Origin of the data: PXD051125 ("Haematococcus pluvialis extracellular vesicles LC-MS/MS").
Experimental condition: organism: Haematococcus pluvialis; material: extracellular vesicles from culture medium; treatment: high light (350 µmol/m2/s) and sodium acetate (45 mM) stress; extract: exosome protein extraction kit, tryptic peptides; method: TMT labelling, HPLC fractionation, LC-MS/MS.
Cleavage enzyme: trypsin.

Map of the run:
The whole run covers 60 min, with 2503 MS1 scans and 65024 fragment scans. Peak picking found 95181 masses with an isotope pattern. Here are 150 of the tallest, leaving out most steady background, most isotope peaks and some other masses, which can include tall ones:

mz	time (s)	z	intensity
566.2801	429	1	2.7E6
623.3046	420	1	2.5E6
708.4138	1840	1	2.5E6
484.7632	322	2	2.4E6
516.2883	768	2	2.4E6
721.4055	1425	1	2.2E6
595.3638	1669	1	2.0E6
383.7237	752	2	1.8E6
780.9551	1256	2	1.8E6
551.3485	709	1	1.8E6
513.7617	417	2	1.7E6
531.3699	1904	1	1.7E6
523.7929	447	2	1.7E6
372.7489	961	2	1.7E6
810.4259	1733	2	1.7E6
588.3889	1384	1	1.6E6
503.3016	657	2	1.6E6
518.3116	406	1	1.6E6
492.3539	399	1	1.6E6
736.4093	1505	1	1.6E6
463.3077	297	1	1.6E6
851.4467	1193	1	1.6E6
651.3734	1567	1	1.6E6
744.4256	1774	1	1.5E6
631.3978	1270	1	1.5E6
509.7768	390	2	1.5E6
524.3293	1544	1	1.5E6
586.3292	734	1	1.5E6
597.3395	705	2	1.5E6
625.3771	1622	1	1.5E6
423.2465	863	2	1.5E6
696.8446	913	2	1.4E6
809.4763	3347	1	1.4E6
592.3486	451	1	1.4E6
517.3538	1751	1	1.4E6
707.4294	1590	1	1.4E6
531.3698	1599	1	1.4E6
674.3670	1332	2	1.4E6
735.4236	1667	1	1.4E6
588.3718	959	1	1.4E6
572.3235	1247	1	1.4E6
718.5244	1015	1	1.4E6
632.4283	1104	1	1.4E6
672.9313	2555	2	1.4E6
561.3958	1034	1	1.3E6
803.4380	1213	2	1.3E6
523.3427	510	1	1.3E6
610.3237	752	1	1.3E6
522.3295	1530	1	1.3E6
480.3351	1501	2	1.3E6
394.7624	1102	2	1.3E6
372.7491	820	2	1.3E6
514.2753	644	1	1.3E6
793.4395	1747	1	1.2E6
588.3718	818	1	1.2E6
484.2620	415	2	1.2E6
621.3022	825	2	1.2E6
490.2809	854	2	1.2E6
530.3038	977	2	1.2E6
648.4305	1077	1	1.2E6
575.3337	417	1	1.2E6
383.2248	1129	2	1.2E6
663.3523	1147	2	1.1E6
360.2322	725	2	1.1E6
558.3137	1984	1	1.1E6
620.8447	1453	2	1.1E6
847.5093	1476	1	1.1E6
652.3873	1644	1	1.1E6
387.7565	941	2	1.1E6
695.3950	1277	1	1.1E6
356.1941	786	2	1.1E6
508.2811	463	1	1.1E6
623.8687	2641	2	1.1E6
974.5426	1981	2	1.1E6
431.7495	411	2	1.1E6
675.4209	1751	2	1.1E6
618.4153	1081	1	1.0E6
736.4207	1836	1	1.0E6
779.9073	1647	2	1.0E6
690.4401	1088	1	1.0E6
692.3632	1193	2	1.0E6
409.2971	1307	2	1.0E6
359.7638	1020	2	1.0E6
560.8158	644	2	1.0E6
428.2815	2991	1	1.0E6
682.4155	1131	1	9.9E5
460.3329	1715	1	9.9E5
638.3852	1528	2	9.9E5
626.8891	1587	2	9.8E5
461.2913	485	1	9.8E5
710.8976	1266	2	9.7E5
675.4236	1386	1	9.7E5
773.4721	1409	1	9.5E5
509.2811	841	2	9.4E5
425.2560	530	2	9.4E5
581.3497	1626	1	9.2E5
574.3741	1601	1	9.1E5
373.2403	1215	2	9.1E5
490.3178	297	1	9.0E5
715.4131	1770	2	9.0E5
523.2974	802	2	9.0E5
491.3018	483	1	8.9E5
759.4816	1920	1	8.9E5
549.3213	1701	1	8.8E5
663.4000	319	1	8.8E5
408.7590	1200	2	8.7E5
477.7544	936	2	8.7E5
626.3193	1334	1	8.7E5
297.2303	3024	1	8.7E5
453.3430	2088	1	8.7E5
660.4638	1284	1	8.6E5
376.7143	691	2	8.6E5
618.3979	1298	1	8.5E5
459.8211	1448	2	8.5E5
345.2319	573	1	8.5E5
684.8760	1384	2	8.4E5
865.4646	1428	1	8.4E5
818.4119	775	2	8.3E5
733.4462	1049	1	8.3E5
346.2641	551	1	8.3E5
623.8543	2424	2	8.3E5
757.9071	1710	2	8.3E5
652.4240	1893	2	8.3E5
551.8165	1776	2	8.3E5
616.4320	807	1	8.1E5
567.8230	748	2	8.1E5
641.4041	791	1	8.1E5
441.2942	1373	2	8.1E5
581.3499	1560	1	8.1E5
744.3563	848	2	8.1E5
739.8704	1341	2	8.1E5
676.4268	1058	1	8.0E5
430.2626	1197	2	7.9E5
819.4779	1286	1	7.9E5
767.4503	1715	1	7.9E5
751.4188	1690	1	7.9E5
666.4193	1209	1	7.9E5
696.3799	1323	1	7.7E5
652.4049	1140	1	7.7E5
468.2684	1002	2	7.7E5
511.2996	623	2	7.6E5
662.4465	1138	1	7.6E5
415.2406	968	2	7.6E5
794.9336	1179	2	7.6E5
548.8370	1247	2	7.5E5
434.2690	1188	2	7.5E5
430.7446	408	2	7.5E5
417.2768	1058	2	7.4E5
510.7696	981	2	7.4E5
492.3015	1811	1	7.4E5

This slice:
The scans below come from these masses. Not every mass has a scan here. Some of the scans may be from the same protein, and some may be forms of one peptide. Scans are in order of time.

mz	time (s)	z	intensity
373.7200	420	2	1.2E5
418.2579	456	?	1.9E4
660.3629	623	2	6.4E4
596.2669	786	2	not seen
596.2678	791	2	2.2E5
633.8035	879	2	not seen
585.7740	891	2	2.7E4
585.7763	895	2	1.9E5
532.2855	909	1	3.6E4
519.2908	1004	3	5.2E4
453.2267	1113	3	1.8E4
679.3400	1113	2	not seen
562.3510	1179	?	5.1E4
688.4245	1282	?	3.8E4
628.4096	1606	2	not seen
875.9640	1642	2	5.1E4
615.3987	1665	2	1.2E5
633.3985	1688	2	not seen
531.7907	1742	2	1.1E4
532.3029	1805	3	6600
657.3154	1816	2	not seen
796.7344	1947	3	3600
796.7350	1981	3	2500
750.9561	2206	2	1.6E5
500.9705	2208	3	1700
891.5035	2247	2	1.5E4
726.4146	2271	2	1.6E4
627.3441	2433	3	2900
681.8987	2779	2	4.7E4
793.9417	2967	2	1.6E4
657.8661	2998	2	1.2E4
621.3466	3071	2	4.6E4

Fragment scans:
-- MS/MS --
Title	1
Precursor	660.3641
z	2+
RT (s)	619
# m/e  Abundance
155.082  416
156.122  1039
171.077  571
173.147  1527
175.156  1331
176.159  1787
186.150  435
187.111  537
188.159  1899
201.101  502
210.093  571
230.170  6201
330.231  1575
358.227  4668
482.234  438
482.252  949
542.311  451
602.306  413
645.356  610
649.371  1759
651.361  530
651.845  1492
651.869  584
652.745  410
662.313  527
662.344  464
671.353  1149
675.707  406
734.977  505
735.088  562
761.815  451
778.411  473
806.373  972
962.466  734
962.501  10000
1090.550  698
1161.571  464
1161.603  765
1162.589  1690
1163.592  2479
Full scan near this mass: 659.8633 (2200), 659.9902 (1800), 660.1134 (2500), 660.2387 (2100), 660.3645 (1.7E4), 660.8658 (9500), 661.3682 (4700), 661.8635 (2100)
Peak identities: 649.371 is y(4); 778.411 is y(5) +E; 962.501 is y(7) +PS; 358.227 is b(1) +[TMT6plex]-Q; 542.311 is b(3) +PS; 671.353 is b(4) +E; 330.231 is a(1); 651.361 is prec-H2O++; 651.845 is prec-NH3++; 230.170 is tag ion; 651.869 is prec-H2O++ isotope
What it could be:
1. [TMT6plex]-QPSEGSEK[TMT6plex]	0.90
Source protein: VHS domain-containing protein (HaLaN_24278, A0A699ZTI5, Haematococcus lacustris)

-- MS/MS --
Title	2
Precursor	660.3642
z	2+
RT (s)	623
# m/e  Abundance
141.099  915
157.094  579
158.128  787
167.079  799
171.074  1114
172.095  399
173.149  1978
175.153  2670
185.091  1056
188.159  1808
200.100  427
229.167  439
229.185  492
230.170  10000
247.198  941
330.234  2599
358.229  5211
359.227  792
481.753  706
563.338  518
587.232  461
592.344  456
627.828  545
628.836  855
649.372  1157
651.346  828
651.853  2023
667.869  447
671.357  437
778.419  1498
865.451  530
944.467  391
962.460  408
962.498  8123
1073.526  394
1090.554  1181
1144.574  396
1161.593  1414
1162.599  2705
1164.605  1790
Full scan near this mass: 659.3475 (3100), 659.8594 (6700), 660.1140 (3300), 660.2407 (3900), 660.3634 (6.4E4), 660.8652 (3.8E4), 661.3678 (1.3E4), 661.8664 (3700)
The same precursor as scan 1 and at about the same time. Shared peaks include that scan's b(1), b(4), y(4), y(5) and y(7).
Peak identities: 592.344 is y(3) +SEK[TMT6plex]; 649.372 is y(4) +G; 778.419 is y(5) +E; 865.451 is y(6) +S; 962.498 is y(7) +P; 481.753 is y(7)++; 358.229 is b(1) +[TMT6plex]-Q; 671.357 is b(4) +PSE; 330.234 is a(1); 651.853 is prec-NH3++; 587.232 is internal-PSEGSE; 230.170 is tag ion
What it could be:
1. [TMT6plex]-QPSEGSEK[TMT6plex]	0.99
Source protein: VHS domain-containing protein (HaLaN_24278, A0A699ZTI5, Haematococcus lacustris)

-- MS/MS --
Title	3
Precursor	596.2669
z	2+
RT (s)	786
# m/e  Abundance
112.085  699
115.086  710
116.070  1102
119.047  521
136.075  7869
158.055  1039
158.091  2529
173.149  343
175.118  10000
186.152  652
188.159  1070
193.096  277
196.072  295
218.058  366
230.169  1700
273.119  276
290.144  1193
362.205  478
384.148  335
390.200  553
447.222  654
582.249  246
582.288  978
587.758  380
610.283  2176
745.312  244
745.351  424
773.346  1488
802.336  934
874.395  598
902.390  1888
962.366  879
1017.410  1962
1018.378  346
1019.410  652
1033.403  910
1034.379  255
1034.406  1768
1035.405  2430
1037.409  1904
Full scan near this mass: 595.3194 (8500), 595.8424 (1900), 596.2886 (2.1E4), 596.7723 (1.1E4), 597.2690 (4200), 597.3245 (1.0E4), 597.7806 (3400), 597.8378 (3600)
Peak identities: 175.118 is y(1) +R; 290.144 is y(2) +D; 582.249 is y(4) +YE; 745.312 is y(5) +Y; 802.336 is y(6) +G; 390.200 is b(1) +[TMT6plex]-C[Carbamidomethyl]; 447.222 is b(2) +G; 610.283 is b(3) +Y; 773.346 is b(4) +Y; 902.390 is b(5) +E; 1017.410 is b(6) +D; 158.091 is y(1)-NH3; 273.119 is y(2)-NH3; 362.205 is a(1); 582.288 is a(3); 745.351 is a(4); 874.395 is a(5); 587.758 is prec-NH3++; 112.085 is immonium R-NH3; 136.075 is immonium Y; 230.169 is tag ion
What it could be:
1. [TMT6plex]-C[Carbamidomethyl]GYYEDR	0.99
Source protein: Glutamine synthetase (HaLaN_07426, A0A699YRG3, Haematococcus lacustris)

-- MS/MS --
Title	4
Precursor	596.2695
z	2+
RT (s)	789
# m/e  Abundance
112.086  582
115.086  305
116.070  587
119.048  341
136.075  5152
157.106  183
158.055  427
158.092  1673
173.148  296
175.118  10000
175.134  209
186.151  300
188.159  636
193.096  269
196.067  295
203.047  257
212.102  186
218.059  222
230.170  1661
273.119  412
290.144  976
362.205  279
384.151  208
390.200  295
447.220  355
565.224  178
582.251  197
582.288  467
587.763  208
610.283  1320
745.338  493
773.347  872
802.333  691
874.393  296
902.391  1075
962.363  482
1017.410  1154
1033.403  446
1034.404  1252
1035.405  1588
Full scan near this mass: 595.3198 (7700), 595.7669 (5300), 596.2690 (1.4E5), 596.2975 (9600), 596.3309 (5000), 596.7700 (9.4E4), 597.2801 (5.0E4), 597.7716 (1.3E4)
Same precursor as scan 3 and at about the same time. The peaks in common include scan 3's b(3), b(4), b(5), b(6), y(1), y(2), y(4) and y(6).
Peak identities: 175.118 is y(1) +R; 290.144 is y(2) +D; 582.251 is y(4) +YE; 802.333 is y(6) +GY; 390.200 is b(1) +[TMT6plex]-C[Carbamidomethyl]; 447.220 is b(2) +G; 610.283 is b(3) +Y; 773.347 is b(4) +Y; 902.391 is b(5) +E; 1017.410 is b(6) +D; 157.106 is y(1)-H2O; 158.092 is y(1)-NH3; 273.119 is y(2)-NH3; 565.224 is y(4)-NH3; 362.205 is a(1); 582.288 is a(3); 874.393 is a(5); 112.086 is immonium R-NH3; 136.075 is immonium Y; 230.170 is tag ion
What it could be:
1. [TMT6plex]-C[Carbamidomethyl]GYYEDR	0.98
Source protein: Glutamine synthetase (HaLaN_07426, A0A699YRG3, Haematococcus lacustris)

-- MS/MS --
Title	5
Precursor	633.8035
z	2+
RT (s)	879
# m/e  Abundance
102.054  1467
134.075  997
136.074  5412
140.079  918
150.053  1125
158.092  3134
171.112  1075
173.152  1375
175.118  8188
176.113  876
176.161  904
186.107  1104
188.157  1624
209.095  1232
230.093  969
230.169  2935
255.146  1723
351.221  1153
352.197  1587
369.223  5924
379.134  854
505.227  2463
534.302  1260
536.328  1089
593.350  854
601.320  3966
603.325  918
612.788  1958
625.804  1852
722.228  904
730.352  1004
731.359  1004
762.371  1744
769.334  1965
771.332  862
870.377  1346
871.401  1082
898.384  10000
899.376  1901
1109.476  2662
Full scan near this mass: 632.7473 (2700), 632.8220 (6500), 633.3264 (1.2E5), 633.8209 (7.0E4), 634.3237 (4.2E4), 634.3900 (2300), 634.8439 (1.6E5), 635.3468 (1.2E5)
Peak identities: 175.118 is y(1) +R; 369.223 is y(3) +PP; 762.371 is y(6) +TYE; 505.227 is b(2) +[TMT6plex]-C[Carbamidomethyl]D; 769.334 is b(4) +TY; 898.384 is b(5) +E; 158.092 is y(1)-NH3; 255.146 is y(2)-NH3; 352.197 is y(3)-NH3; 102.054 is immonium E; 136.074 is immonium Y; 230.169 is tag ion
What it could be:
1. [TMT6plex]-C[Carbamidomethyl]DTYEPPR	0.95
Source protein: Glutamine synthetase (HaLaN_07426, A0A699YRG3, Haematococcus lacustris)

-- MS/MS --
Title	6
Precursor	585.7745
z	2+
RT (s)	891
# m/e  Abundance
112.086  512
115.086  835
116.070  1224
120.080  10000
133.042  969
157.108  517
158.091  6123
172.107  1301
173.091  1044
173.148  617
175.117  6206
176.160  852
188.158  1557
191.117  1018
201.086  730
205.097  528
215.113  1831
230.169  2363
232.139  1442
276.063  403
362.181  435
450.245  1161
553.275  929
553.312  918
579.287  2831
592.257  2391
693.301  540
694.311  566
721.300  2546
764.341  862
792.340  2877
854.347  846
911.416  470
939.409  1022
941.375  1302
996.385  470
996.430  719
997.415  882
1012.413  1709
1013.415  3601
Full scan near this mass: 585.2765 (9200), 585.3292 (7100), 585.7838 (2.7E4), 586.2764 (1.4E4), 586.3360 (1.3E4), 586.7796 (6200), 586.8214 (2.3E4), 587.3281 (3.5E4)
Peak identities: 175.117 is y(1) +R; 232.139 is y(2) +G; 450.245 is y(4) +AF; 579.287 is y(5) +E; 694.311 is y(6) +D; 854.347 is y(7) +C[Carbamidomethyl]; 592.257 is b(3) +[TMT6plex]-SC[Carbamidomethyl]D; 721.300 is b(4) +E; 792.340 is b(5) +A; 939.409 is b(6) +F; 996.430 is b(7) +G; 157.108 is y(1)-H2O; 158.091 is y(1)-NH3; 215.113 is y(2)-NH3; 362.181 is y(3)-NH3; 764.341 is a(5); 911.416 is a(6); 173.091 is internal-EA-CO; 201.086 is internal-EA; 205.097 is internal-FG; 276.063 is internal-C[Carbamidomethyl]D; 112.086 is immonium R-NH3; 120.080 is immonium F; 133.042 is immonium C(cam); 230.169 is tag ion
What it could be:
1. [TMT6plex]-SC[Carbamidomethyl]DEAFGR	0.99
Source protein: Phosphoenolpyruvate carboxylase (HaLaN_30793, A0A6A0AHD8, Haematococcus lacustris)

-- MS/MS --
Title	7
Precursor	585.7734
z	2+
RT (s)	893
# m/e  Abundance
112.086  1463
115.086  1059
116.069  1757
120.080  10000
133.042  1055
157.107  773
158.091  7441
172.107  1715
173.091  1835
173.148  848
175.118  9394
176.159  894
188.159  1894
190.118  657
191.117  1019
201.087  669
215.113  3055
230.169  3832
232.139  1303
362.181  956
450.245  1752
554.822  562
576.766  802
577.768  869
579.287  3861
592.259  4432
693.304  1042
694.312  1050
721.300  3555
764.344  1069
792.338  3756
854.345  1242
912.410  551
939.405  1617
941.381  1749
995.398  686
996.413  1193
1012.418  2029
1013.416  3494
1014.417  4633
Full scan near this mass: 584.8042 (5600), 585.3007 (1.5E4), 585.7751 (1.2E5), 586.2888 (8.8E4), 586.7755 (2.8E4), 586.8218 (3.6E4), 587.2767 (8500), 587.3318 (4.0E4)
The same precursor as scan 6 and at about the same time. Recurring here: that scan's b(5), b(6), y(1), y(2), y(4), y(5), y(6) and y(7).
Peak identities: 175.118 is y(1) +R; 232.139 is y(2) +G; 450.245 is y(4) +AF; 579.287 is y(5) +E; 694.312 is y(6) +D; 854.345 is y(7) +C[Carbamidomethyl]; 592.259 is b(3) +[TMT6plex]-SC[Carbamidomethyl]D; 721.300 is b(4) +E; 792.338 is b(5) +A; 939.405 is b(6) +F; 157.107 is y(1)-H2O; 158.091 is y(1)-NH3; 215.113 is y(2)-NH3; 362.181 is y(3)-NH3; 693.304 is a(4); 764.344 is a(5); 576.766 is prec-H2O++; 173.091 is internal-EA-CO; 201.087 is internal-EA; 112.086 is immonium R-NH3; 120.080 is immonium F; 133.042 is immonium C(cam); 230.169 is tag ion
What it could be:
1. [TMT6plex]-SC[Carbamidomethyl]DEAFGR	0.99
Source protein: Phosphoenolpyruvate carboxylase (HaLaN_30793, A0A6A0AHD8, Haematococcus lacustris)

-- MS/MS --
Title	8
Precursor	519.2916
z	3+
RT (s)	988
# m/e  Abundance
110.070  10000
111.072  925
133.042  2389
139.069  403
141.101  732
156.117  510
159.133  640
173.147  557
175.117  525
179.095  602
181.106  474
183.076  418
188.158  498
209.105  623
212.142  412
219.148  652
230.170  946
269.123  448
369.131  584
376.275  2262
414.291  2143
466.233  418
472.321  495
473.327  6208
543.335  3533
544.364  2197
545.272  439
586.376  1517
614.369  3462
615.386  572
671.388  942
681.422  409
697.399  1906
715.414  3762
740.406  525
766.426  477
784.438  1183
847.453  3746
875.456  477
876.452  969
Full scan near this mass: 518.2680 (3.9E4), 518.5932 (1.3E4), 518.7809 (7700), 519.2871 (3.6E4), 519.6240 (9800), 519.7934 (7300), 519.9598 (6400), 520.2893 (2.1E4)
Peak identities: 376.275 is y(1) +K[TMT6plex]; 473.327 is y(2) +P; 544.364 is y(3) +A; 681.422 is y(4) +H; 414.291 is b(2) +[TMT6plex]-AI; 543.335 is b(3) +E; 614.369 is b(4) +A; 715.414 is b(5) +T; 875.456 is b(6) +C[Carbamidomethyl]; 586.376 is a(4); 847.453 is a(6); 369.131 is internal-C[Carbamidomethyl]HA; 110.070 is immonium H; 133.042 is immonium C(cam); 230.170 is tag ion; 111.072 is immonium H isotope
What it could be:
1. [TMT6plex]-AIEATC[Carbamidomethyl]HAPK[TMT6plex]	0.99
Source protein: Methyltransferase (HaLaN_18207, A0A699ZQI4, Haematococcus lacustris)

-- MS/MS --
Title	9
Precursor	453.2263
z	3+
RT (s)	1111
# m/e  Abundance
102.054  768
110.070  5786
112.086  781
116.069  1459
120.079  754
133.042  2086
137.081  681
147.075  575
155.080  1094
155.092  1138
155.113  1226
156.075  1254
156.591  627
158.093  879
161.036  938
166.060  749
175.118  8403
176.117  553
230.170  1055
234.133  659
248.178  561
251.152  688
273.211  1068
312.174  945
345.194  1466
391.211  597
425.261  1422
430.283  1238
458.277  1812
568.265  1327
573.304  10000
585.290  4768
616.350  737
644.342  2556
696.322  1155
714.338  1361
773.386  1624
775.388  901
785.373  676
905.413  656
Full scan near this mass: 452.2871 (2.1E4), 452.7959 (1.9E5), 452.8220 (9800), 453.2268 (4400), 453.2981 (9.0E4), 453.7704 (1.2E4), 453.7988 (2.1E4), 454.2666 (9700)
Peak identities: 175.118 is y(1) +R; 312.174 is y(2) +H; 156.591 is y(2)++; 425.261 is y(3) +L; 585.290 is y(4) +C[Carbamidomethyl]; 714.338 is y(5) +E; 785.373 is y(6) +A; 345.194 is b(1) +[TMT6plex]-D; 458.277 is b(2) +L; 573.304 is b(3) +D; 644.342 is b(4) +A; 773.386 is b(5) +E; 158.093 is y(1)-NH3; 568.265 is y(4)-NH3; 696.322 is y(5)-H2O; 430.283 is a(2); 616.350 is a(4); 102.054 is immonium E; 110.070 is immonium H; 112.086 is immonium R-NH3; 133.042 is immonium C(cam); 230.170 is tag ion
What it could be:
1. [TMT6plex]-DLDAEC[Carbamidomethyl]LHR	0.99

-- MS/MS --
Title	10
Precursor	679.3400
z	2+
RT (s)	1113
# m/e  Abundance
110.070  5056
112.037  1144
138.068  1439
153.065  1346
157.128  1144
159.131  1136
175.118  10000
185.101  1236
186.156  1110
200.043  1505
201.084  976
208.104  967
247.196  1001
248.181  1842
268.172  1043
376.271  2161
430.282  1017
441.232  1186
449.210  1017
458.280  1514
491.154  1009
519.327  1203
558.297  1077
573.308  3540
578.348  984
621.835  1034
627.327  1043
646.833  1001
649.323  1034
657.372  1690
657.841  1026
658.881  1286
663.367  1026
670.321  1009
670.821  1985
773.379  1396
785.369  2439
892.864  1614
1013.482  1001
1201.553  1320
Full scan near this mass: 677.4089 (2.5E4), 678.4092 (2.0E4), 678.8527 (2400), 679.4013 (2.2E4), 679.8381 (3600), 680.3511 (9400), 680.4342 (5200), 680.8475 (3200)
Same neutral mass as scan 9, at another charge and at about the same time. The peaks in common include that scan's b(2), b(3), b(5), y(1) and y(6).
Peak identities: 175.118 is y(1) +R; 785.369 is y(6); 1013.482 is y(8) +LD; 458.280 is b(2) +[TMT6plex]-DL; 573.308 is b(3) +D; 773.379 is b(5) +AE; 430.282 is a(2); 670.821 is prec-NH3++; 201.084 is internal-AE; 110.070 is immonium H
What it could be:
1. [TMT6plex]-DLDAEC[Carbamidomethyl]LHR	0.95

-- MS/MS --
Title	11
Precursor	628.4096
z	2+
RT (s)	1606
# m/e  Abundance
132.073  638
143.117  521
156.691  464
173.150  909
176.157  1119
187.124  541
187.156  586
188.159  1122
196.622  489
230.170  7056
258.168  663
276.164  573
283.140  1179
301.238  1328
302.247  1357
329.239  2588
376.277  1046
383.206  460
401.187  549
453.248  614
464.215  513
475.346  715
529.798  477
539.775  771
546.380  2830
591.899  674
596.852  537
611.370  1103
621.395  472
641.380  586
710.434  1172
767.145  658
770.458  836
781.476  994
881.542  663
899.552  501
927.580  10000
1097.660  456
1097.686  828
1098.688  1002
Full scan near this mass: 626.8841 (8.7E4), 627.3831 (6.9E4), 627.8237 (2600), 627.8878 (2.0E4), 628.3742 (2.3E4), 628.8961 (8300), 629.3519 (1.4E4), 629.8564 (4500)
Peak identities: 376.277 is y(1) +K[TMT6plex]; 475.346 is y(2) +V; 546.380 is y(3) +A; 927.580 is y(7); 329.239 is b(1) +[TMT6plex]-V; 611.370 is b(4) +PGQ; 710.434 is b(5) +V; 781.476 is b(6) +A; 283.140 is internal-PGQ; 453.248 is internal-PGQVA; 230.170 is tag ion
What it could be:
1. [TMT6plex]-VPGQVAVK[TMT6plex]	0.98
Source protein: Dynamin-related GTPase (HaLaN_28861, A0A6A0AB49, Haematococcus lacustris)

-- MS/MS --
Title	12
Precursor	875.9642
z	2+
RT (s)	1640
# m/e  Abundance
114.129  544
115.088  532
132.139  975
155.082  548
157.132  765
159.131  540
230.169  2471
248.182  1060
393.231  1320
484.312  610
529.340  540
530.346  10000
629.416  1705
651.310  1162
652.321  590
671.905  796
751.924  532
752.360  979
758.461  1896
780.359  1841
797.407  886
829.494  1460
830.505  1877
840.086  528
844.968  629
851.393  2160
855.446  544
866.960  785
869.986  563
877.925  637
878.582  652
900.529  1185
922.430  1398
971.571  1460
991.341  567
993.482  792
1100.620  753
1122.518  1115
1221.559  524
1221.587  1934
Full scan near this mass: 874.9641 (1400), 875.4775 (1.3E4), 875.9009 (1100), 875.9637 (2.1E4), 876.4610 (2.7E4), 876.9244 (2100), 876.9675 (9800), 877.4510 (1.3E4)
Peak identities: 530.346 is y(3) +PGK[TMT6plex]; 629.416 is y(4) +V; 758.461 is y(5) +E; 829.494 is y(6) +A; 900.529 is y(7) +A; 971.571 is y(8) +A; 1100.620 is y(9) +E; 393.231 is b(1) +[TMT6plex]-Y; 651.310 is b(3) +EE; 780.359 is b(4) +E; 851.393 is b(5) +A; 922.430 is b(6) +A; 993.482 is b(7) +A; 1122.518 is b(8) +E; 1221.587 is b(9) +V; 752.360 is a(4); 866.960 is prec-H2O++; 155.082 is internal-PG; 230.169 is tag ion
What it could be:
1. [TMT6plex]-YEEEAAAEVPGK[TMT6plex]	0.99
Source protein: ABC transporter (HaLaN_11905, A0A699Z9Y4, Haematococcus lacustris)

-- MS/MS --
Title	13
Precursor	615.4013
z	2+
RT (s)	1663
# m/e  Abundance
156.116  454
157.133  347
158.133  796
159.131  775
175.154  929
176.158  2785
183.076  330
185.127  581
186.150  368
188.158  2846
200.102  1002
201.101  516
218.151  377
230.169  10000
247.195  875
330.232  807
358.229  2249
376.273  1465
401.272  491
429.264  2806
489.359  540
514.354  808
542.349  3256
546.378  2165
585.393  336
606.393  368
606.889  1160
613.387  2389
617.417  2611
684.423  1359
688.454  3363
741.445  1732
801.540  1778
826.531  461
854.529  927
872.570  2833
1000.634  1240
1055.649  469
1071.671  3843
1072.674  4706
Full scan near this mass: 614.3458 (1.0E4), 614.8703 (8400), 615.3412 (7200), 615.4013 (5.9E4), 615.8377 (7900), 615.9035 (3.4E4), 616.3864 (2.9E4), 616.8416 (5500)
Peak identities: 376.273 is y(1) +K[TMT6plex]; 489.359 is y(2) +I; 546.378 is y(3) +G; 617.417 is y(4) +A; 688.454 is y(5) +A; 801.540 is y(6) +L; 401.272 is y(6)++; 872.570 is y(7) +A; 358.229 is b(1) +[TMT6plex]-Q; 429.264 is b(2) +A; 542.349 is b(3) +L; 613.387 is b(4) +A; 684.423 is b(5) +A; 741.445 is b(6) +G; 854.529 is b(7) +I; 330.232 is a(1); 514.354 is a(3); 585.393 is a(4); 826.531 is a(7); 606.393 is prec-H2O++; 606.889 is prec-NH3++; 157.133 is internal-AL-CO; 185.127 is internal-AL; 200.102 is internal-AAG; 230.169 is tag ion
What it could be:
1. [TMT6plex]-QALAAGIK[TMT6plex]	0.99
Source protein: Aconitate hydratase, mitochondrial (HaLaN_27844, A0A6A0A9G9, Haematococcus lacustris)

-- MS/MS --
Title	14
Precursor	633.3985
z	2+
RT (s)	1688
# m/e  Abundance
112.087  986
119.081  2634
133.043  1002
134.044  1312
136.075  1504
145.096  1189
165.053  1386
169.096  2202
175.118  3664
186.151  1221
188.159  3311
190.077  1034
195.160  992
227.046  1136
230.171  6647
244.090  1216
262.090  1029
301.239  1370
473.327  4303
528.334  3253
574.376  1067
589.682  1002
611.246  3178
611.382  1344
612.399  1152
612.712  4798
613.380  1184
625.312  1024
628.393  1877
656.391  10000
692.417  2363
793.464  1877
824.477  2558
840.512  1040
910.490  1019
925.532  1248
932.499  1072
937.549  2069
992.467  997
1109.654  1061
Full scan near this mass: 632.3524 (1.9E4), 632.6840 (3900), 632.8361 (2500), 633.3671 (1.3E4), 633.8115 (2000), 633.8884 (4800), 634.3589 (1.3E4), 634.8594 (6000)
Peak identities: 473.327 is y(2) +PK[TMT6plex]; 574.376 is y(3) +T; 937.549 is y(6) +YTV; 692.417 is b(4); 793.464 is b(5) +T; 301.239 is a(1); 136.075 is immonium Y; 230.171 is tag ion
What it could be:
1. [TMT6plex]-VYTVTPK[TMT6plex]	0.90
Source protein: Small ribosomal subunit protein uS12c (rps12, A0A0S2ICS5, Haematococcus lacustris)

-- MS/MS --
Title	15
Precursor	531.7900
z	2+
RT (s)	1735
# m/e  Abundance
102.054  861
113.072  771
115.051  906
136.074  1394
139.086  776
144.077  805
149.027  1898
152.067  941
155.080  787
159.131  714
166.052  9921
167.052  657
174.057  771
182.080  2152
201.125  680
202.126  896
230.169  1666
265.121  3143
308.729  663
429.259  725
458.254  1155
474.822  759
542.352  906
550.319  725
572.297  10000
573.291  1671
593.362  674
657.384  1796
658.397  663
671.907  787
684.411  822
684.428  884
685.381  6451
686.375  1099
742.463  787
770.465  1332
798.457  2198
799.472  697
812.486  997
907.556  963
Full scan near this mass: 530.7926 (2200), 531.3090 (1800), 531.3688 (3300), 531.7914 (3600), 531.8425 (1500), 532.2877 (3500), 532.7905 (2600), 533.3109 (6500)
Peak identities: 166.052 is y(1) +M[Oxidation]; 265.121 is y(2) +V; 458.254 is b(3) +[TMT6plex]-GGN; 572.297 is b(4) +N; 685.381 is b(5) +I; 798.457 is b(6) +L; 102.054 is y(1)-CH4SO; 201.125 is y(2)-CH4SO; 657.384 is a(5); 770.465 is a(6); 230.169 is tag ion
What it could be:
1. [TMT6plex]-GGNNILVM[Oxidation]	0.98
Source protein: Glutamine synthetase (HaLaN_07426, A0A699YRG3, Haematococcus lacustris)

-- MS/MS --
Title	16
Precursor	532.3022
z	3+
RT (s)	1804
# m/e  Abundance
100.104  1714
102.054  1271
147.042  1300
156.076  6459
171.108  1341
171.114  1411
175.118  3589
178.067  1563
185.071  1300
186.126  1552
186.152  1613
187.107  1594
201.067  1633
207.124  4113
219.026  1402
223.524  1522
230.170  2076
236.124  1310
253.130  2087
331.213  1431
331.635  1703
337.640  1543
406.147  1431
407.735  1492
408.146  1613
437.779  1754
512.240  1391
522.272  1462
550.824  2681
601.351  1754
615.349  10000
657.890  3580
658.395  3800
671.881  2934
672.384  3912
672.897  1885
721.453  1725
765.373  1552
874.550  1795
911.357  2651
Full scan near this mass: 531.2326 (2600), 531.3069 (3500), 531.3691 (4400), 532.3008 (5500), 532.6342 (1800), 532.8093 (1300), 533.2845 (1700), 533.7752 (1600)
Peak identities: 156.076 is y(1) +H; 253.130 is y(2) +P; 331.213 is b(1) +[TMT6plex]-T; 874.550 is b(3) +WK[TMT6plex]; 437.779 is b(3)++; 550.824 is b(5)++ +PE; 615.349 is b(6)++ +E; 671.881 is b(7)++ +L; 102.054 is immonium E; 230.170 is tag ion; 672.384 is b(7)++ isotope
What it could be:
1. [TMT6plex]-TWK[TMT6plex]PEELPH	0.98
Source protein: Glutamine synthetase (HaLaN_07426, A0A699YRG3, Haematococcus lacustris)

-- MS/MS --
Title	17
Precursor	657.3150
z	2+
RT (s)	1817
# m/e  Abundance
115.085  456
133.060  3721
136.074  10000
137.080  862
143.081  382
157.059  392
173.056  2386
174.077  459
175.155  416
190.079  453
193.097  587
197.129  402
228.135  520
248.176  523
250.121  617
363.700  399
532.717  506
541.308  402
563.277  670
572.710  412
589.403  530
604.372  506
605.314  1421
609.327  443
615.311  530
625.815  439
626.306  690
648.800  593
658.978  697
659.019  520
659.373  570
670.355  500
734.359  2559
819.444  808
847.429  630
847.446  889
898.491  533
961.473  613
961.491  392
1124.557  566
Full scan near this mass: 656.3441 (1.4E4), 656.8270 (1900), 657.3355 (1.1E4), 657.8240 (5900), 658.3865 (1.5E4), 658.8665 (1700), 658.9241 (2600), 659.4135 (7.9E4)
Peak identities: 133.060 is y(1) +N; 190.079 is y(2) +G; 605.314 is b(3) +[TMT6plex]-IM[Oxidation]D; 734.359 is b(4) +E; 847.446 is b(5) +I; 961.491 is b(6) +N; 1124.557 is b(7) +Y; 173.056 is y(2)-NH3; 819.444 is a(5); 648.800 is prec-NH3++; 228.135 is internal-IN; 136.074 is immonium Y
What it could be:
1. [TMT6plex]-IM[Oxidation]DEINYGN	0.99
Source protein: Methyltransferase (HaLaN_18207, A0A699ZQI4, Haematococcus lacustris)

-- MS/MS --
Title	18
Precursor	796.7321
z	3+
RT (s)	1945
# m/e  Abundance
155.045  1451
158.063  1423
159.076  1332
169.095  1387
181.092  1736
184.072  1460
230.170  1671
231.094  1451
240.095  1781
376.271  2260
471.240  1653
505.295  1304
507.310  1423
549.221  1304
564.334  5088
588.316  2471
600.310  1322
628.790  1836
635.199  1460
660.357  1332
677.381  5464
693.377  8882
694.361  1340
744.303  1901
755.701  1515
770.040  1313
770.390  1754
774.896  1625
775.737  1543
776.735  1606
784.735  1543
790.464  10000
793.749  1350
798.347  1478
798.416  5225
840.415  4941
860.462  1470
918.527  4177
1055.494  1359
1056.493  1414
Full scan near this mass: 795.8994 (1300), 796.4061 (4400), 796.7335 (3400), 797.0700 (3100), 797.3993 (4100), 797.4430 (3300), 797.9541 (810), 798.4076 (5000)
Peak identities: 376.271 is y(1) +K[TMT6plex]; 507.310 is y(2) +M; 564.334 is y(3) +G; 693.377 is y(4) +E; 840.415 is y(5) +M[Oxidation]; 471.240 is y(6)++ +T; 1055.494 is y(7) +N; 505.295 is b(2) +[TMT6plex]-QF; 677.381 is b(4) +TA; 790.464 is b(5) +L; 918.527 is b(6) +Q; 660.357 is b(4)-NH3; 159.076 is internal-TG; 231.094 is internal-ET; 230.170 is tag ion; 1056.493 is y(7) isotope
What it could be:
1. [TMT6plex]-QFTALQQETGNTM[Oxidation]EGMK[TMT6plex]	0.99
Source protein: ADP,ATP carrier protein (HaLaN_20826, A0A699ZQ05, Haematococcus lacustris)

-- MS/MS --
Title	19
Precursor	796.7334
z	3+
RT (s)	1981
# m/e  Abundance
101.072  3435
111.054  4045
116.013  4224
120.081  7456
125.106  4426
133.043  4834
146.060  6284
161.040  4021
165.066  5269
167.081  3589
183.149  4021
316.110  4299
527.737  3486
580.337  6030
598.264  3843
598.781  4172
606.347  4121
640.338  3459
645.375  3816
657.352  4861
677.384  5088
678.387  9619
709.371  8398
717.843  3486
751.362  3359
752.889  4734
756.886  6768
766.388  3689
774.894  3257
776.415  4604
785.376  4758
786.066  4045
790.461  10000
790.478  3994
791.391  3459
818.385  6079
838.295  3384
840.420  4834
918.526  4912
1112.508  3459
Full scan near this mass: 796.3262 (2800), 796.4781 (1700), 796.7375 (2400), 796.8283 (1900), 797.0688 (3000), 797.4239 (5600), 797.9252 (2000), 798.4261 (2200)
Same precursor as scan 18. A modification may sit on another residue here, which would move the fragments between the two sites. The peaks in common include scan 18's b(4), b(5), b(6) and y(5).
Peak identities: 580.337 is y(3) +GM[Oxidation]K[TMT6plex]; 709.371 is y(4) +E; 840.420 is y(5) +M; 1112.508 is y(8) +GNT; 606.347 is b(3) +[TMT6plex]-QFT; 677.384 is b(4) +A; 790.461 is b(5) +L; 918.526 is b(6) +Q; 645.375 is y(4)-CH4SO; 776.415 is y(5)-CH4SO; 598.781 is y(9)-NH3++; 101.072 is immonium Q; 120.081 is immonium F
What it could be:
1. [TMT6plex]-QFTALQQETGNTMEGM[Oxidation]K[TMT6plex]	0.99
Source protein: ADP,ATP carrier protein (HaLaN_20826, A0A699ZQ05, Haematococcus lacustris)

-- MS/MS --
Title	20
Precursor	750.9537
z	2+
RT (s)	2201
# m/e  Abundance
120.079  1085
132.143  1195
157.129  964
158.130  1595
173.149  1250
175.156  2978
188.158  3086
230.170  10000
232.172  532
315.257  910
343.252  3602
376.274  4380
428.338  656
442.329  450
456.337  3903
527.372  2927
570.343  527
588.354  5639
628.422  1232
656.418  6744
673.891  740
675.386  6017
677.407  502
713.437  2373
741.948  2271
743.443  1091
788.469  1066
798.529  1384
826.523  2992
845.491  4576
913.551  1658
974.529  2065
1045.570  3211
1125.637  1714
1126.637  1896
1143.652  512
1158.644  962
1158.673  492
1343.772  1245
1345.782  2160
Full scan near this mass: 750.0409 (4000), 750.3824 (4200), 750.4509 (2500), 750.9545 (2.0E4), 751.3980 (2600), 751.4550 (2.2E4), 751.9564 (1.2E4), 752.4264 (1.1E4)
Peak identities: 376.274 is y(1) +K[TMT6plex]; 588.354 is y(3) +PD; 675.386 is y(4) +S; 788.469 is y(5) +I; 845.491 is y(6) +G; 974.529 is y(7) +E; 1045.570 is y(8) +A; 1158.644 is y(9) +I; 343.252 is b(1) +[TMT6plex]-L; 456.337 is b(2) +I; 527.372 is b(3) +A; 656.418 is b(4) +E; 713.437 is b(5) +G; 826.523 is b(6) +I; 913.551 is b(7) +S; 1125.637 is b(9) +PD; 570.343 is y(3)-H2O; 315.257 is a(1); 428.338 is a(2); 628.422 is a(4); 798.529 is a(6); 741.948 is prec-H2O++; 230.170 is tag ion; 1126.637 is b(9) isotope
What it could be:
1. [TMT6plex]-LIAEGISPDK[TMT6plex]	0.99
Source protein: Phosphoenolpyruvate carboxylase (HaLaN_30793, A0A6A0AHD8, Haematococcus lacustris)

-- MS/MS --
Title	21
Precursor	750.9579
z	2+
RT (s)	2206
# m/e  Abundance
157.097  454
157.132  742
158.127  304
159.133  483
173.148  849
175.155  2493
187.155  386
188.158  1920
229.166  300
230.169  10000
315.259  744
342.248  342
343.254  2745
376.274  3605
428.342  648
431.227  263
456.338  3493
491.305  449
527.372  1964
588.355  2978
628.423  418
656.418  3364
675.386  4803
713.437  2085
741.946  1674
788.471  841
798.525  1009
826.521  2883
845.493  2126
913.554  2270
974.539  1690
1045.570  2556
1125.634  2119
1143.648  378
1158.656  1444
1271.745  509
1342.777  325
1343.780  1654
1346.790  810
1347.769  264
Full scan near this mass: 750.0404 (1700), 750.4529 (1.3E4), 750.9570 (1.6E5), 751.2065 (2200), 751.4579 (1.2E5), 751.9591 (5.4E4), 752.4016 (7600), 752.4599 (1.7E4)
The same precursor as scan 20 and at about the same time. Recurring here: scan 20's y(1), y(3), y(4), y(5), y(6), y(7), y(8) and y(9).
Peak identities: 376.274 is y(1) +K[TMT6plex]; 491.305 is y(2) +D; 588.355 is y(3) +P; 675.386 is y(4) +S; 788.471 is y(5) +I; 845.493 is y(6) +G; 974.539 is y(7) +E; 1045.570 is y(8) +A; 1158.656 is y(9) +I; 343.254 is b(1) +[TMT6plex]-L; 456.338 is b(2) +I; 527.372 is b(3) +A; 656.418 is b(4) +E; 713.437 is b(5) +G; 826.521 is b(6) +I; 913.554 is b(7) +S; 1125.634 is b(9) +PD; 315.259 is a(1); 428.342 is a(2); 628.423 is a(4); 798.525 is a(6); 741.946 is prec-H2O++; 230.169 is tag ion
What it could be:
1. [TMT6plex]-LIAEGISPDK[TMT6plex]	0.99
Source protein: Phosphoenolpyruvate carboxylase (HaLaN_30793, A0A6A0AHD8, Haematococcus lacustris)

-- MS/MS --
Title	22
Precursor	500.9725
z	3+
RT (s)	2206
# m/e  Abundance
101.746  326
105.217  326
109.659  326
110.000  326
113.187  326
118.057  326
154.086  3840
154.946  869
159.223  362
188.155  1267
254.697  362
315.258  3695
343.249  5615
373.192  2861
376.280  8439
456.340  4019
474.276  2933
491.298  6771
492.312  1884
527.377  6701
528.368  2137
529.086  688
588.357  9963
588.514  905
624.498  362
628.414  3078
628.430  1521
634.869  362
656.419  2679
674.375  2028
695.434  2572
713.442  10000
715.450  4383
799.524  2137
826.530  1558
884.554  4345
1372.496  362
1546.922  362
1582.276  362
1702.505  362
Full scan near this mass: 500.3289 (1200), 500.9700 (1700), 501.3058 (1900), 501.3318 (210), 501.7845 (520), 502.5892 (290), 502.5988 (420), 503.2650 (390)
The same neutral mass as scan 20, in a different charge state and at about the same time. Recurring here: scan 20's b(2), b(3), b(4), b(5), b(6), y(1) and y(3).
Peak identities: 376.280 is y(1) +K[TMT6plex]; 588.357 is y(3) +PD; 456.340 is b(2) +[TMT6plex]-LI; 527.377 is b(3) +A; 656.419 is b(4) +E; 713.442 is b(5) +G; 826.530 is b(6) +I; 474.276 is y(2)-NH3; 695.434 is b(5)-H2O; 315.258 is a(1)
What it could be:
1. [TMT6plex]-LIAEGISPDK[TMT6plex]	0.99
Source protein: Phosphoenolpyruvate carboxylase (HaLaN_30793, A0A6A0AHD8, Haematococcus lacustris)

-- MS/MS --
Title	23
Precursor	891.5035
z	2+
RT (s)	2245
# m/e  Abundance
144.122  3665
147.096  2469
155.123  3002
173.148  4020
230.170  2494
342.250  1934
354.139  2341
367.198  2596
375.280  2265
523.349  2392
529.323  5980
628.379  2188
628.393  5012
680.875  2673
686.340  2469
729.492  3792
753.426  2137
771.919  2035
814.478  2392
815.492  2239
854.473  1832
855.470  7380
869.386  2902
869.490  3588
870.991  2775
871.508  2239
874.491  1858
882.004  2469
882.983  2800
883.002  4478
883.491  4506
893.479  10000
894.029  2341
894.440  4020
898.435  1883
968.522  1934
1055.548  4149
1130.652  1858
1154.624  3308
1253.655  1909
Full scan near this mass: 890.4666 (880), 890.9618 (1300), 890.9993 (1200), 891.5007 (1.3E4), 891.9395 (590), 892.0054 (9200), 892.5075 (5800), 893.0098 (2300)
Peak identities: 523.349 is y(2) +FK[TMT6plex]; 753.426 is y(4) +TE; 854.473 is y(5) +T; 968.522 is y(6) +N; 1055.548 is y(7) +S; 1154.624 is y(8) +V; 529.323 is b(3) +[TMT6plex]-VAE; 628.393 is b(4) +V; 814.478 is b(6) +VS; 883.002 is prec-NH3++; 230.170 is tag ion
What it could be:
1. [TMT6plex]-VAEVVSNTTEFK[TMT6plex]	0.85
Source protein: Histone methyltransferase (HaLaN_27448, A0A6A0A9R4, Haematococcus lacustris)

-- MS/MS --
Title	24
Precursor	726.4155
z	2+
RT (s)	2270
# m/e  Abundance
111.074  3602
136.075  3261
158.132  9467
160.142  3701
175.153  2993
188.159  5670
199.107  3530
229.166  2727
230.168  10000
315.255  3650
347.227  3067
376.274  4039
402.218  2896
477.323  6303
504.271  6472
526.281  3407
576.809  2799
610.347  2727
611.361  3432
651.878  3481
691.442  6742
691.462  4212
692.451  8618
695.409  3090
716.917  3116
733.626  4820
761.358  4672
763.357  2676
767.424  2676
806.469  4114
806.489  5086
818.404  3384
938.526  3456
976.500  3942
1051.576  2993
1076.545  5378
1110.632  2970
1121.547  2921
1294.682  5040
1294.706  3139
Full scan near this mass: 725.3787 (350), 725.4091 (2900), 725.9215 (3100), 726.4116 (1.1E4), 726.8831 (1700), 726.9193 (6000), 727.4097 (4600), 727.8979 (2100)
Peak identities: 376.274 is y(1) +K[TMT6plex]; 477.323 is y(2) +T; 691.462 is y(4) +TL; 806.489 is y(5) +D; 402.218 is b(2) +[TMT6plex]-DG; 761.358 is b(5) +IMD; 1076.545 is b(8) +TLT; 230.168 is tag ion
What it could be:
1. [TMT6plex]-DGIMDTLTK[TMT6plex]	0.99
Source protein: Aconitate hydratase, mitochondrial (HaLaN_27844, A0A6A0A9G9, Haematococcus lacustris)

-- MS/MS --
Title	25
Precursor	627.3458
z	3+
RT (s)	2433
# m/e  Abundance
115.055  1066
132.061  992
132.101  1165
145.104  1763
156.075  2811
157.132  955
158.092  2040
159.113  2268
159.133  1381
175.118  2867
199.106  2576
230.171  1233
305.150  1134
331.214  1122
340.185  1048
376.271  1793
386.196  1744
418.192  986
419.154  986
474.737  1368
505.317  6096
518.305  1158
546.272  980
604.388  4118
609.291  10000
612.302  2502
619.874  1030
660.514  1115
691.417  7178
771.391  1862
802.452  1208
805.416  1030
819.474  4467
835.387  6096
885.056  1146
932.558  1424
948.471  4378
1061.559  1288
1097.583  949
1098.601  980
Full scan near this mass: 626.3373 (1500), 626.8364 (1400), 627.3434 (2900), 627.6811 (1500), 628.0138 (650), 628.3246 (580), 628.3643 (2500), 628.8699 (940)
Peak identities: 376.271 is y(1) +K[TMT6plex]; 505.317 is y(2) +E; 604.388 is y(3) +V; 691.417 is y(4) +S; 819.474 is y(5) +Q; 932.558 is y(6) +L; 331.214 is b(1) +[TMT6plex]-T; 609.291 is b(3) +MM[Oxidation]; 835.387 is b(5) +PE; 948.471 is b(6) +L; 1061.559 is b(7) +L; 802.452 is y(5)-NH3; 771.391 is b(5)-CH4SO; 340.185 is internal-PEL; 230.171 is tag ion
What it could be:
1. [TMT6plex]-TMM[Oxidation]PELLQSVEK[TMT6plex]	0.60
2. [TMT6plex]-TM[Oxidation]MPELLQSVEK[TMT6plex]	0.35
Source protein: Malate dehydrogenase (HaLaN_00470, A0A699Y9B5, Haematococcus lacustris)

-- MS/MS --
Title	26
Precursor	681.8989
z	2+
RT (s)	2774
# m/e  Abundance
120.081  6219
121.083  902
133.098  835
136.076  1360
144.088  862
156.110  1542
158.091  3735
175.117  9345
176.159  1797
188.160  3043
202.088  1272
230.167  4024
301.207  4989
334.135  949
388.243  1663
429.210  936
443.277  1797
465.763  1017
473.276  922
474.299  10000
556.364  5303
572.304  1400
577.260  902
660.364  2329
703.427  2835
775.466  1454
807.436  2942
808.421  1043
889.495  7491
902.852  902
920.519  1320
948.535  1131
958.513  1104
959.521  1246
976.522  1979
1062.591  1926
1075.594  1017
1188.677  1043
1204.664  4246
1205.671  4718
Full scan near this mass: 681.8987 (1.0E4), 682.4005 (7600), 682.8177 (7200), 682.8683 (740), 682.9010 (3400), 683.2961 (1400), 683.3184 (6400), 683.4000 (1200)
Peak identities: 175.117 is y(1) +R; 474.299 is y(4) +SVL; 660.364 is y(6) +AD; 807.436 is y(7) +F; 920.519 is y(8) +L; 1062.591 is y(10) +AA; 301.207 is b(1) +[TMT6plex]-A; 443.277 is b(3) +AA; 556.364 is b(4) +L; 703.427 is b(5) +F; 889.495 is b(7) +AD; 976.522 is b(8) +S; 1075.594 is b(9) +V; 1188.677 is b(10) +L; 158.091 is y(1)-NH3; 572.304 is y(5)-NH3; 958.513 is b(8)-H2O; 948.535 is a(8); 120.081 is immonium F; 230.167 is tag ion; 121.083 is immonium F isotope; 959.521 is b(8)-H2O isotope
What it could be:
1. [TMT6plex]-AAALFADSVLR	0.99
Source protein: Malate dehydrogenase (HaLaN_00470, A0A699Y9B5, Haematococcus lacustris)

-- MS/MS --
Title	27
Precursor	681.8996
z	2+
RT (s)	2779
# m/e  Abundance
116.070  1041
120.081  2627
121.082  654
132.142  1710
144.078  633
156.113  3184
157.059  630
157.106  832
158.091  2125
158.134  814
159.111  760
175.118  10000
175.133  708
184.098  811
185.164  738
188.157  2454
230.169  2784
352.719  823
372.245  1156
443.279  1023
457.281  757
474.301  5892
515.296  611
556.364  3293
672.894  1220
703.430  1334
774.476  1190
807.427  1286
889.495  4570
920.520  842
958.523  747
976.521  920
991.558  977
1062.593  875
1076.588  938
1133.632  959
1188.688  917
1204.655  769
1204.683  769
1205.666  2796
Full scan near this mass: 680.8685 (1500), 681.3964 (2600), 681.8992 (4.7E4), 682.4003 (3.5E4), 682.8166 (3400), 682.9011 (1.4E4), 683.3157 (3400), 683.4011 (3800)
The same precursor as scan 26 and at about the same time. Recurring here: scan 26's b(7), b(8), b(10), y(1), y(4), y(7), y(8) and y(10).
Peak identities: 175.118 is y(1) +R; 474.301 is y(4) +SVL; 807.427 is y(7) +FAD; 920.520 is y(8) +L; 991.558 is y(9) +A; 1062.593 is y(10) +A; 372.245 is b(2) +[TMT6plex]-AA; 443.279 is b(3) +A; 556.364 is b(4) +L; 703.430 is b(5) +F; 774.476 is b(6) +A; 889.495 is b(7) +D; 976.521 is b(8) +S; 1188.688 is b(10) +VL; 157.106 is y(1)-H2O; 158.091 is y(1)-NH3; 457.281 is y(4)-NH3; 958.523 is b(8)-H2O; 672.894 is prec-H2O++; 120.081 is immonium F; 230.169 is tag ion
What it could be:
1. [TMT6plex]-AAALFADSVLR	0.99
Source protein: Malate dehydrogenase (HaLaN_00470, A0A699Y9B5, Haematococcus lacustris)

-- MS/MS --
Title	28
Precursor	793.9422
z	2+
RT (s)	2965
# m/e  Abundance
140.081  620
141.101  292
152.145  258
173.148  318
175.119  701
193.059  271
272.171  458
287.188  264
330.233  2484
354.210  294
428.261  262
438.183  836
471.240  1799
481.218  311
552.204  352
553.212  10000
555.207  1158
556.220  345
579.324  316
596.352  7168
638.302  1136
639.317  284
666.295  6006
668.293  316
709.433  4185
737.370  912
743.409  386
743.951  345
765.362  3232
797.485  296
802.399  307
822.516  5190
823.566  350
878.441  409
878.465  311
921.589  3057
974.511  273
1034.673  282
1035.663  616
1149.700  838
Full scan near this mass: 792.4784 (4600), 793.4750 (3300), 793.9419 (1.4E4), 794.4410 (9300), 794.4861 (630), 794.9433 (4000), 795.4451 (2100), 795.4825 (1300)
Peak identities: 175.119 is y(1) +R; 272.171 is y(2) +P; 428.261 is y(4) +GV; 596.352 is y(6) +PA; 709.433 is y(7) +I; 822.516 is y(8) +I; 921.589 is y(9) +V; 1034.673 is y(10) +L; 1149.700 is y(11) +D; 287.188 is b(1) +[TMT6plex]-G; 438.183 is b(2) +C[Trioxidation]; 553.212 is b(3) +D; 666.295 is b(4) +L; 765.362 is b(5) +V; 878.441 is b(6) +I; 354.210 is y(3)-NH3; 579.324 is y(6)-NH3; 638.302 is a(4); 737.370 is a(5)
What it could be:
1. [TMT6plex]-GC[Trioxidation]DLVIIPAGVPR	0.90
Source protein: Malate dehydrogenase (HaLaN_00470, A0A699Y9B5, Haematococcus lacustris)

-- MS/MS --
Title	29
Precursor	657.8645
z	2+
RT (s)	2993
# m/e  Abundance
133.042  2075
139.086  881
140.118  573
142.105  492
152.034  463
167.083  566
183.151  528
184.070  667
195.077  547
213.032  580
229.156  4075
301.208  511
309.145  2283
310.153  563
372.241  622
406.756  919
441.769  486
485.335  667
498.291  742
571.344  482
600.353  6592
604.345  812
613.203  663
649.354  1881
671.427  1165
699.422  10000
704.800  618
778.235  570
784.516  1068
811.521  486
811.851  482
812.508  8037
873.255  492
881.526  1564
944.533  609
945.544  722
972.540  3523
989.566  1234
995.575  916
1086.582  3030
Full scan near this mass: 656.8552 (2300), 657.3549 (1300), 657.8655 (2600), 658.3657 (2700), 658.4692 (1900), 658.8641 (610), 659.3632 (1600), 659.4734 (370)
Peak identities: 229.156 is y(2) +PL; 301.208 is b(1) +[TMT6plex]-A; 372.241 is b(2) +A; 485.335 is b(3) +I; 600.353 is b(4) +D; 699.422 is b(5) +V; 812.508 is b(6) +I; 972.540 is b(7) +C[Carbamidomethyl]; 1086.582 is b(8) +N; 671.427 is a(5); 784.516 is a(6); 649.354 is prec-NH3++; 133.042 is immonium C(cam)
What it could be:
1. [TMT6plex]-AAIDVIC[Carbamidomethyl]NPL	0.99
Source protein: ADP,ATP carrier protein (HaLaN_20826, A0A699ZQ05, Haematococcus lacustris)

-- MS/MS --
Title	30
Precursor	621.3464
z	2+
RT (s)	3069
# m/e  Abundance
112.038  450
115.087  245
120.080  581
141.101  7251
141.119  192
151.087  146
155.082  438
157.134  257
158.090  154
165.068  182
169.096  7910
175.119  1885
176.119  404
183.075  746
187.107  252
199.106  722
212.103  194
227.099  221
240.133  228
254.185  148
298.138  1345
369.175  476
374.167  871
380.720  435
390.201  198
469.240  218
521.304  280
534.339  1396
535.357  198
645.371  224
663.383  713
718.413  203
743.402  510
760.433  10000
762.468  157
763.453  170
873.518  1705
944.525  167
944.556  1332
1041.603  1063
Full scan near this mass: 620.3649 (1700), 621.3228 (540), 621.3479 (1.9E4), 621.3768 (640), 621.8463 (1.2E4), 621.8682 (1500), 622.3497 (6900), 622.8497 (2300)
Peak identities: 175.119 is y(1) +R; 534.339 is y(4) +FIV; 663.383 is y(5) +E; 760.433 is y(6) +P; 380.720 is y(6)++; 873.518 is y(7) +L; 944.556 is y(8) +A; 1041.603 is y(9) +P; 521.304 is y(9)++; 298.138 is b(3) +[Acetyl]-SAP; 369.175 is b(4) +A; 158.090 is y(1)-NH3; 645.371 is y(5)-H2O; 743.402 is y(6)-NH3; 183.075 is b(2)-H2O; 141.101 is internal-AP-CO; 169.096 is internal-AP; 240.133 is internal-APA; 390.201 is internal-EFI; 120.080 is immonium F
What it could be:
1. [Acetyl]-SAPALPEFIVR	0.99
Source protein: Methyltransferase (HaLaN_18207, A0A699ZQI4, Haematococcus lacustris)

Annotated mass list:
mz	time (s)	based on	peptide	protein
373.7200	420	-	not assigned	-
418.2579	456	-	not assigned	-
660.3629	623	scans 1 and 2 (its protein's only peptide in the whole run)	[TMT6plex]-QPSEGSEK[TMT6plex]	VHS domain-containing protein (A0A699ZTI5) (rests on one peptide)
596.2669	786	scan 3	[TMT6plex]-C[Carbamidomethyl]GYYEDR	Glutamine synthetase (A0A699YRG3)
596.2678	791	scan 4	[TMT6plex]-C[Carbamidomethyl]GYYEDR	Glutamine synthetase (A0A699YRG3)
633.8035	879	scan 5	[TMT6plex]-C[Carbamidomethyl]DTYEPPR	Glutamine synthetase (A0A699YRG3)
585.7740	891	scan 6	[TMT6plex]-SC[Carbamidomethyl]DEAFGR	Phosphoenolpyruvate carboxylase (A0A6A0AHD8)
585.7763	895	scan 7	[TMT6plex]-SC[Carbamidomethyl]DEAFGR	Phosphoenolpyruvate carboxylase (A0A6A0AHD8)
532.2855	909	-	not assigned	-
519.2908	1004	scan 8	[TMT6plex]-AIEATC[Carbamidomethyl]HAPK[TMT6plex]	Methyltransferase (A0A699ZQI4)
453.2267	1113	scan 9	[TMT6plex]-DLDAEC[Carbamidomethyl]LHR	-
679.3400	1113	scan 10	[TMT6plex]-DLDAEC[Carbamidomethyl]LHR	-
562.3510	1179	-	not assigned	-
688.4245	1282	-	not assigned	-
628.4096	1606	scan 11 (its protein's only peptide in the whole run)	[TMT6plex]-VPGQVAVK[TMT6plex]	Dynamin-related GTPase (A0A6A0AB49) (rests on one peptide)
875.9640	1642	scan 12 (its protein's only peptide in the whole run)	[TMT6plex]-YEEEAAAEVPGK[TMT6plex]	ABC transporter (A0A699Z9Y4) (rests on one peptide)
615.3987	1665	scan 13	[TMT6plex]-QALAAGIK[TMT6plex]	Aconitate hydratase, mitochondrial (A0A6A0A9G9)
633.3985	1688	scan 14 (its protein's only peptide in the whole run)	[TMT6plex]-VYTVTPK[TMT6plex]	rps12 (rests on one peptide)
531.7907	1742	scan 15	[TMT6plex]-GGNNILVM[Oxidation]	Glutamine synthetase (A0A699YRG3)
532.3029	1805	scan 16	[TMT6plex]-TWK[TMT6plex]PEELPH	Glutamine synthetase (A0A699YRG3)
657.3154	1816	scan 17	[TMT6plex]-IM[Oxidation]DEINYGN	Methyltransferase (A0A699ZQI4)
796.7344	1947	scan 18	[TMT6plex]-QFTALQQETGNTM[Oxidation]EGMK[TMT6plex]	ADP,ATP carrier protein (A0A699ZQ05)
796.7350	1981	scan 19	[TMT6plex]-QFTALQQETGNTMEGM[Oxidation]K[TMT6plex]	ADP,ATP carrier protein (A0A699ZQ05)
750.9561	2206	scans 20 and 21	[TMT6plex]-LIAEGISPDK[TMT6plex]	Phosphoenolpyruvate carboxylase (A0A6A0AHD8)
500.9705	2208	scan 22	[TMT6plex]-LIAEGISPDK[TMT6plex]	Phosphoenolpyruvate carboxylase (A0A6A0AHD8)
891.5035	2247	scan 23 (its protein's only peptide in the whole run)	[TMT6plex]-VAEVVSNTTEFK[TMT6plex]	Histone methyltransferase (A0A6A0A9R4) (rests on one peptide)
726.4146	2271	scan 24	[TMT6plex]-DGIMDTLTK[TMT6plex]	Aconitate hydratase, mitochondrial (A0A6A0A9G9)
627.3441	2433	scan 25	[TMT6plex]-TMM[Oxidation]PELLQSVEK[TMT6plex] (site uncertain)	Malate dehydrogenase (A0A699Y9B5)
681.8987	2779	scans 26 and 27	[TMT6plex]-AAALFADSVLR	Malate dehydrogenase (A0A699Y9B5)
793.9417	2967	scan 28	[TMT6plex]-GC[Trioxidation]DLVIIPAGVPR	Malate dehydrogenase (A0A699Y9B5)
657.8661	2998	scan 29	[TMT6plex]-AAIDVIC[Carbamidomethyl]NPL	ADP,ATP carrier protein (A0A699ZQ05)
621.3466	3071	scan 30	[Acetyl]-SAPALPEFIVR	Methyltransferase (A0A699ZQI4)

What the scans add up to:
- Scans 3, 4, 5, 15 and 16: 4 peptides of Glutamine synthetase (HaLaN_07426, A0A699YRG3, Haematococcus lacustris). These scans cover residues 183-191, 223-238 and 464-470 of its 492 residues.
- Scans 6, 7, 20, 21 and 22: 2 peptides of Phosphoenolpyruvate carboxylase (HaLaN_30793, A0A6A0AHD8, Haematococcus lacustris). These scans cover residues 123-140 of its 317 residues.
- Scans 8, 17 and 30: 3 peptides of Methyltransferase (HaLaN_18207, A0A699ZQI4, Haematococcus lacustris). These scans cover residues 2-12, 226-235 and 274-282 of its 388 residues.
- Scans 13 and 24: 2 peptides of Aconitate hydratase, mitochondrial (HaLaN_27844, A0A6A0A9G9, Haematococcus lacustris). These scans cover residues 10-17 and 38-46 of its 211 residues.
- Scans 18, 19 and 29: 2 peptides of ADP,ATP carrier protein (HaLaN_20826, A0A699ZQ05, Haematococcus lacustris). These scans cover residues 67-76 and 123-139 of its 140 residues.
- Scans 25, 26, 27 and 28: 3 peptides of Malate dehydrogenase (HaLaN_00470, A0A699Y9B5, Haematococcus lacustris). These scans cover residues 92-104, 254-264 and 317-328 of its 336 residues.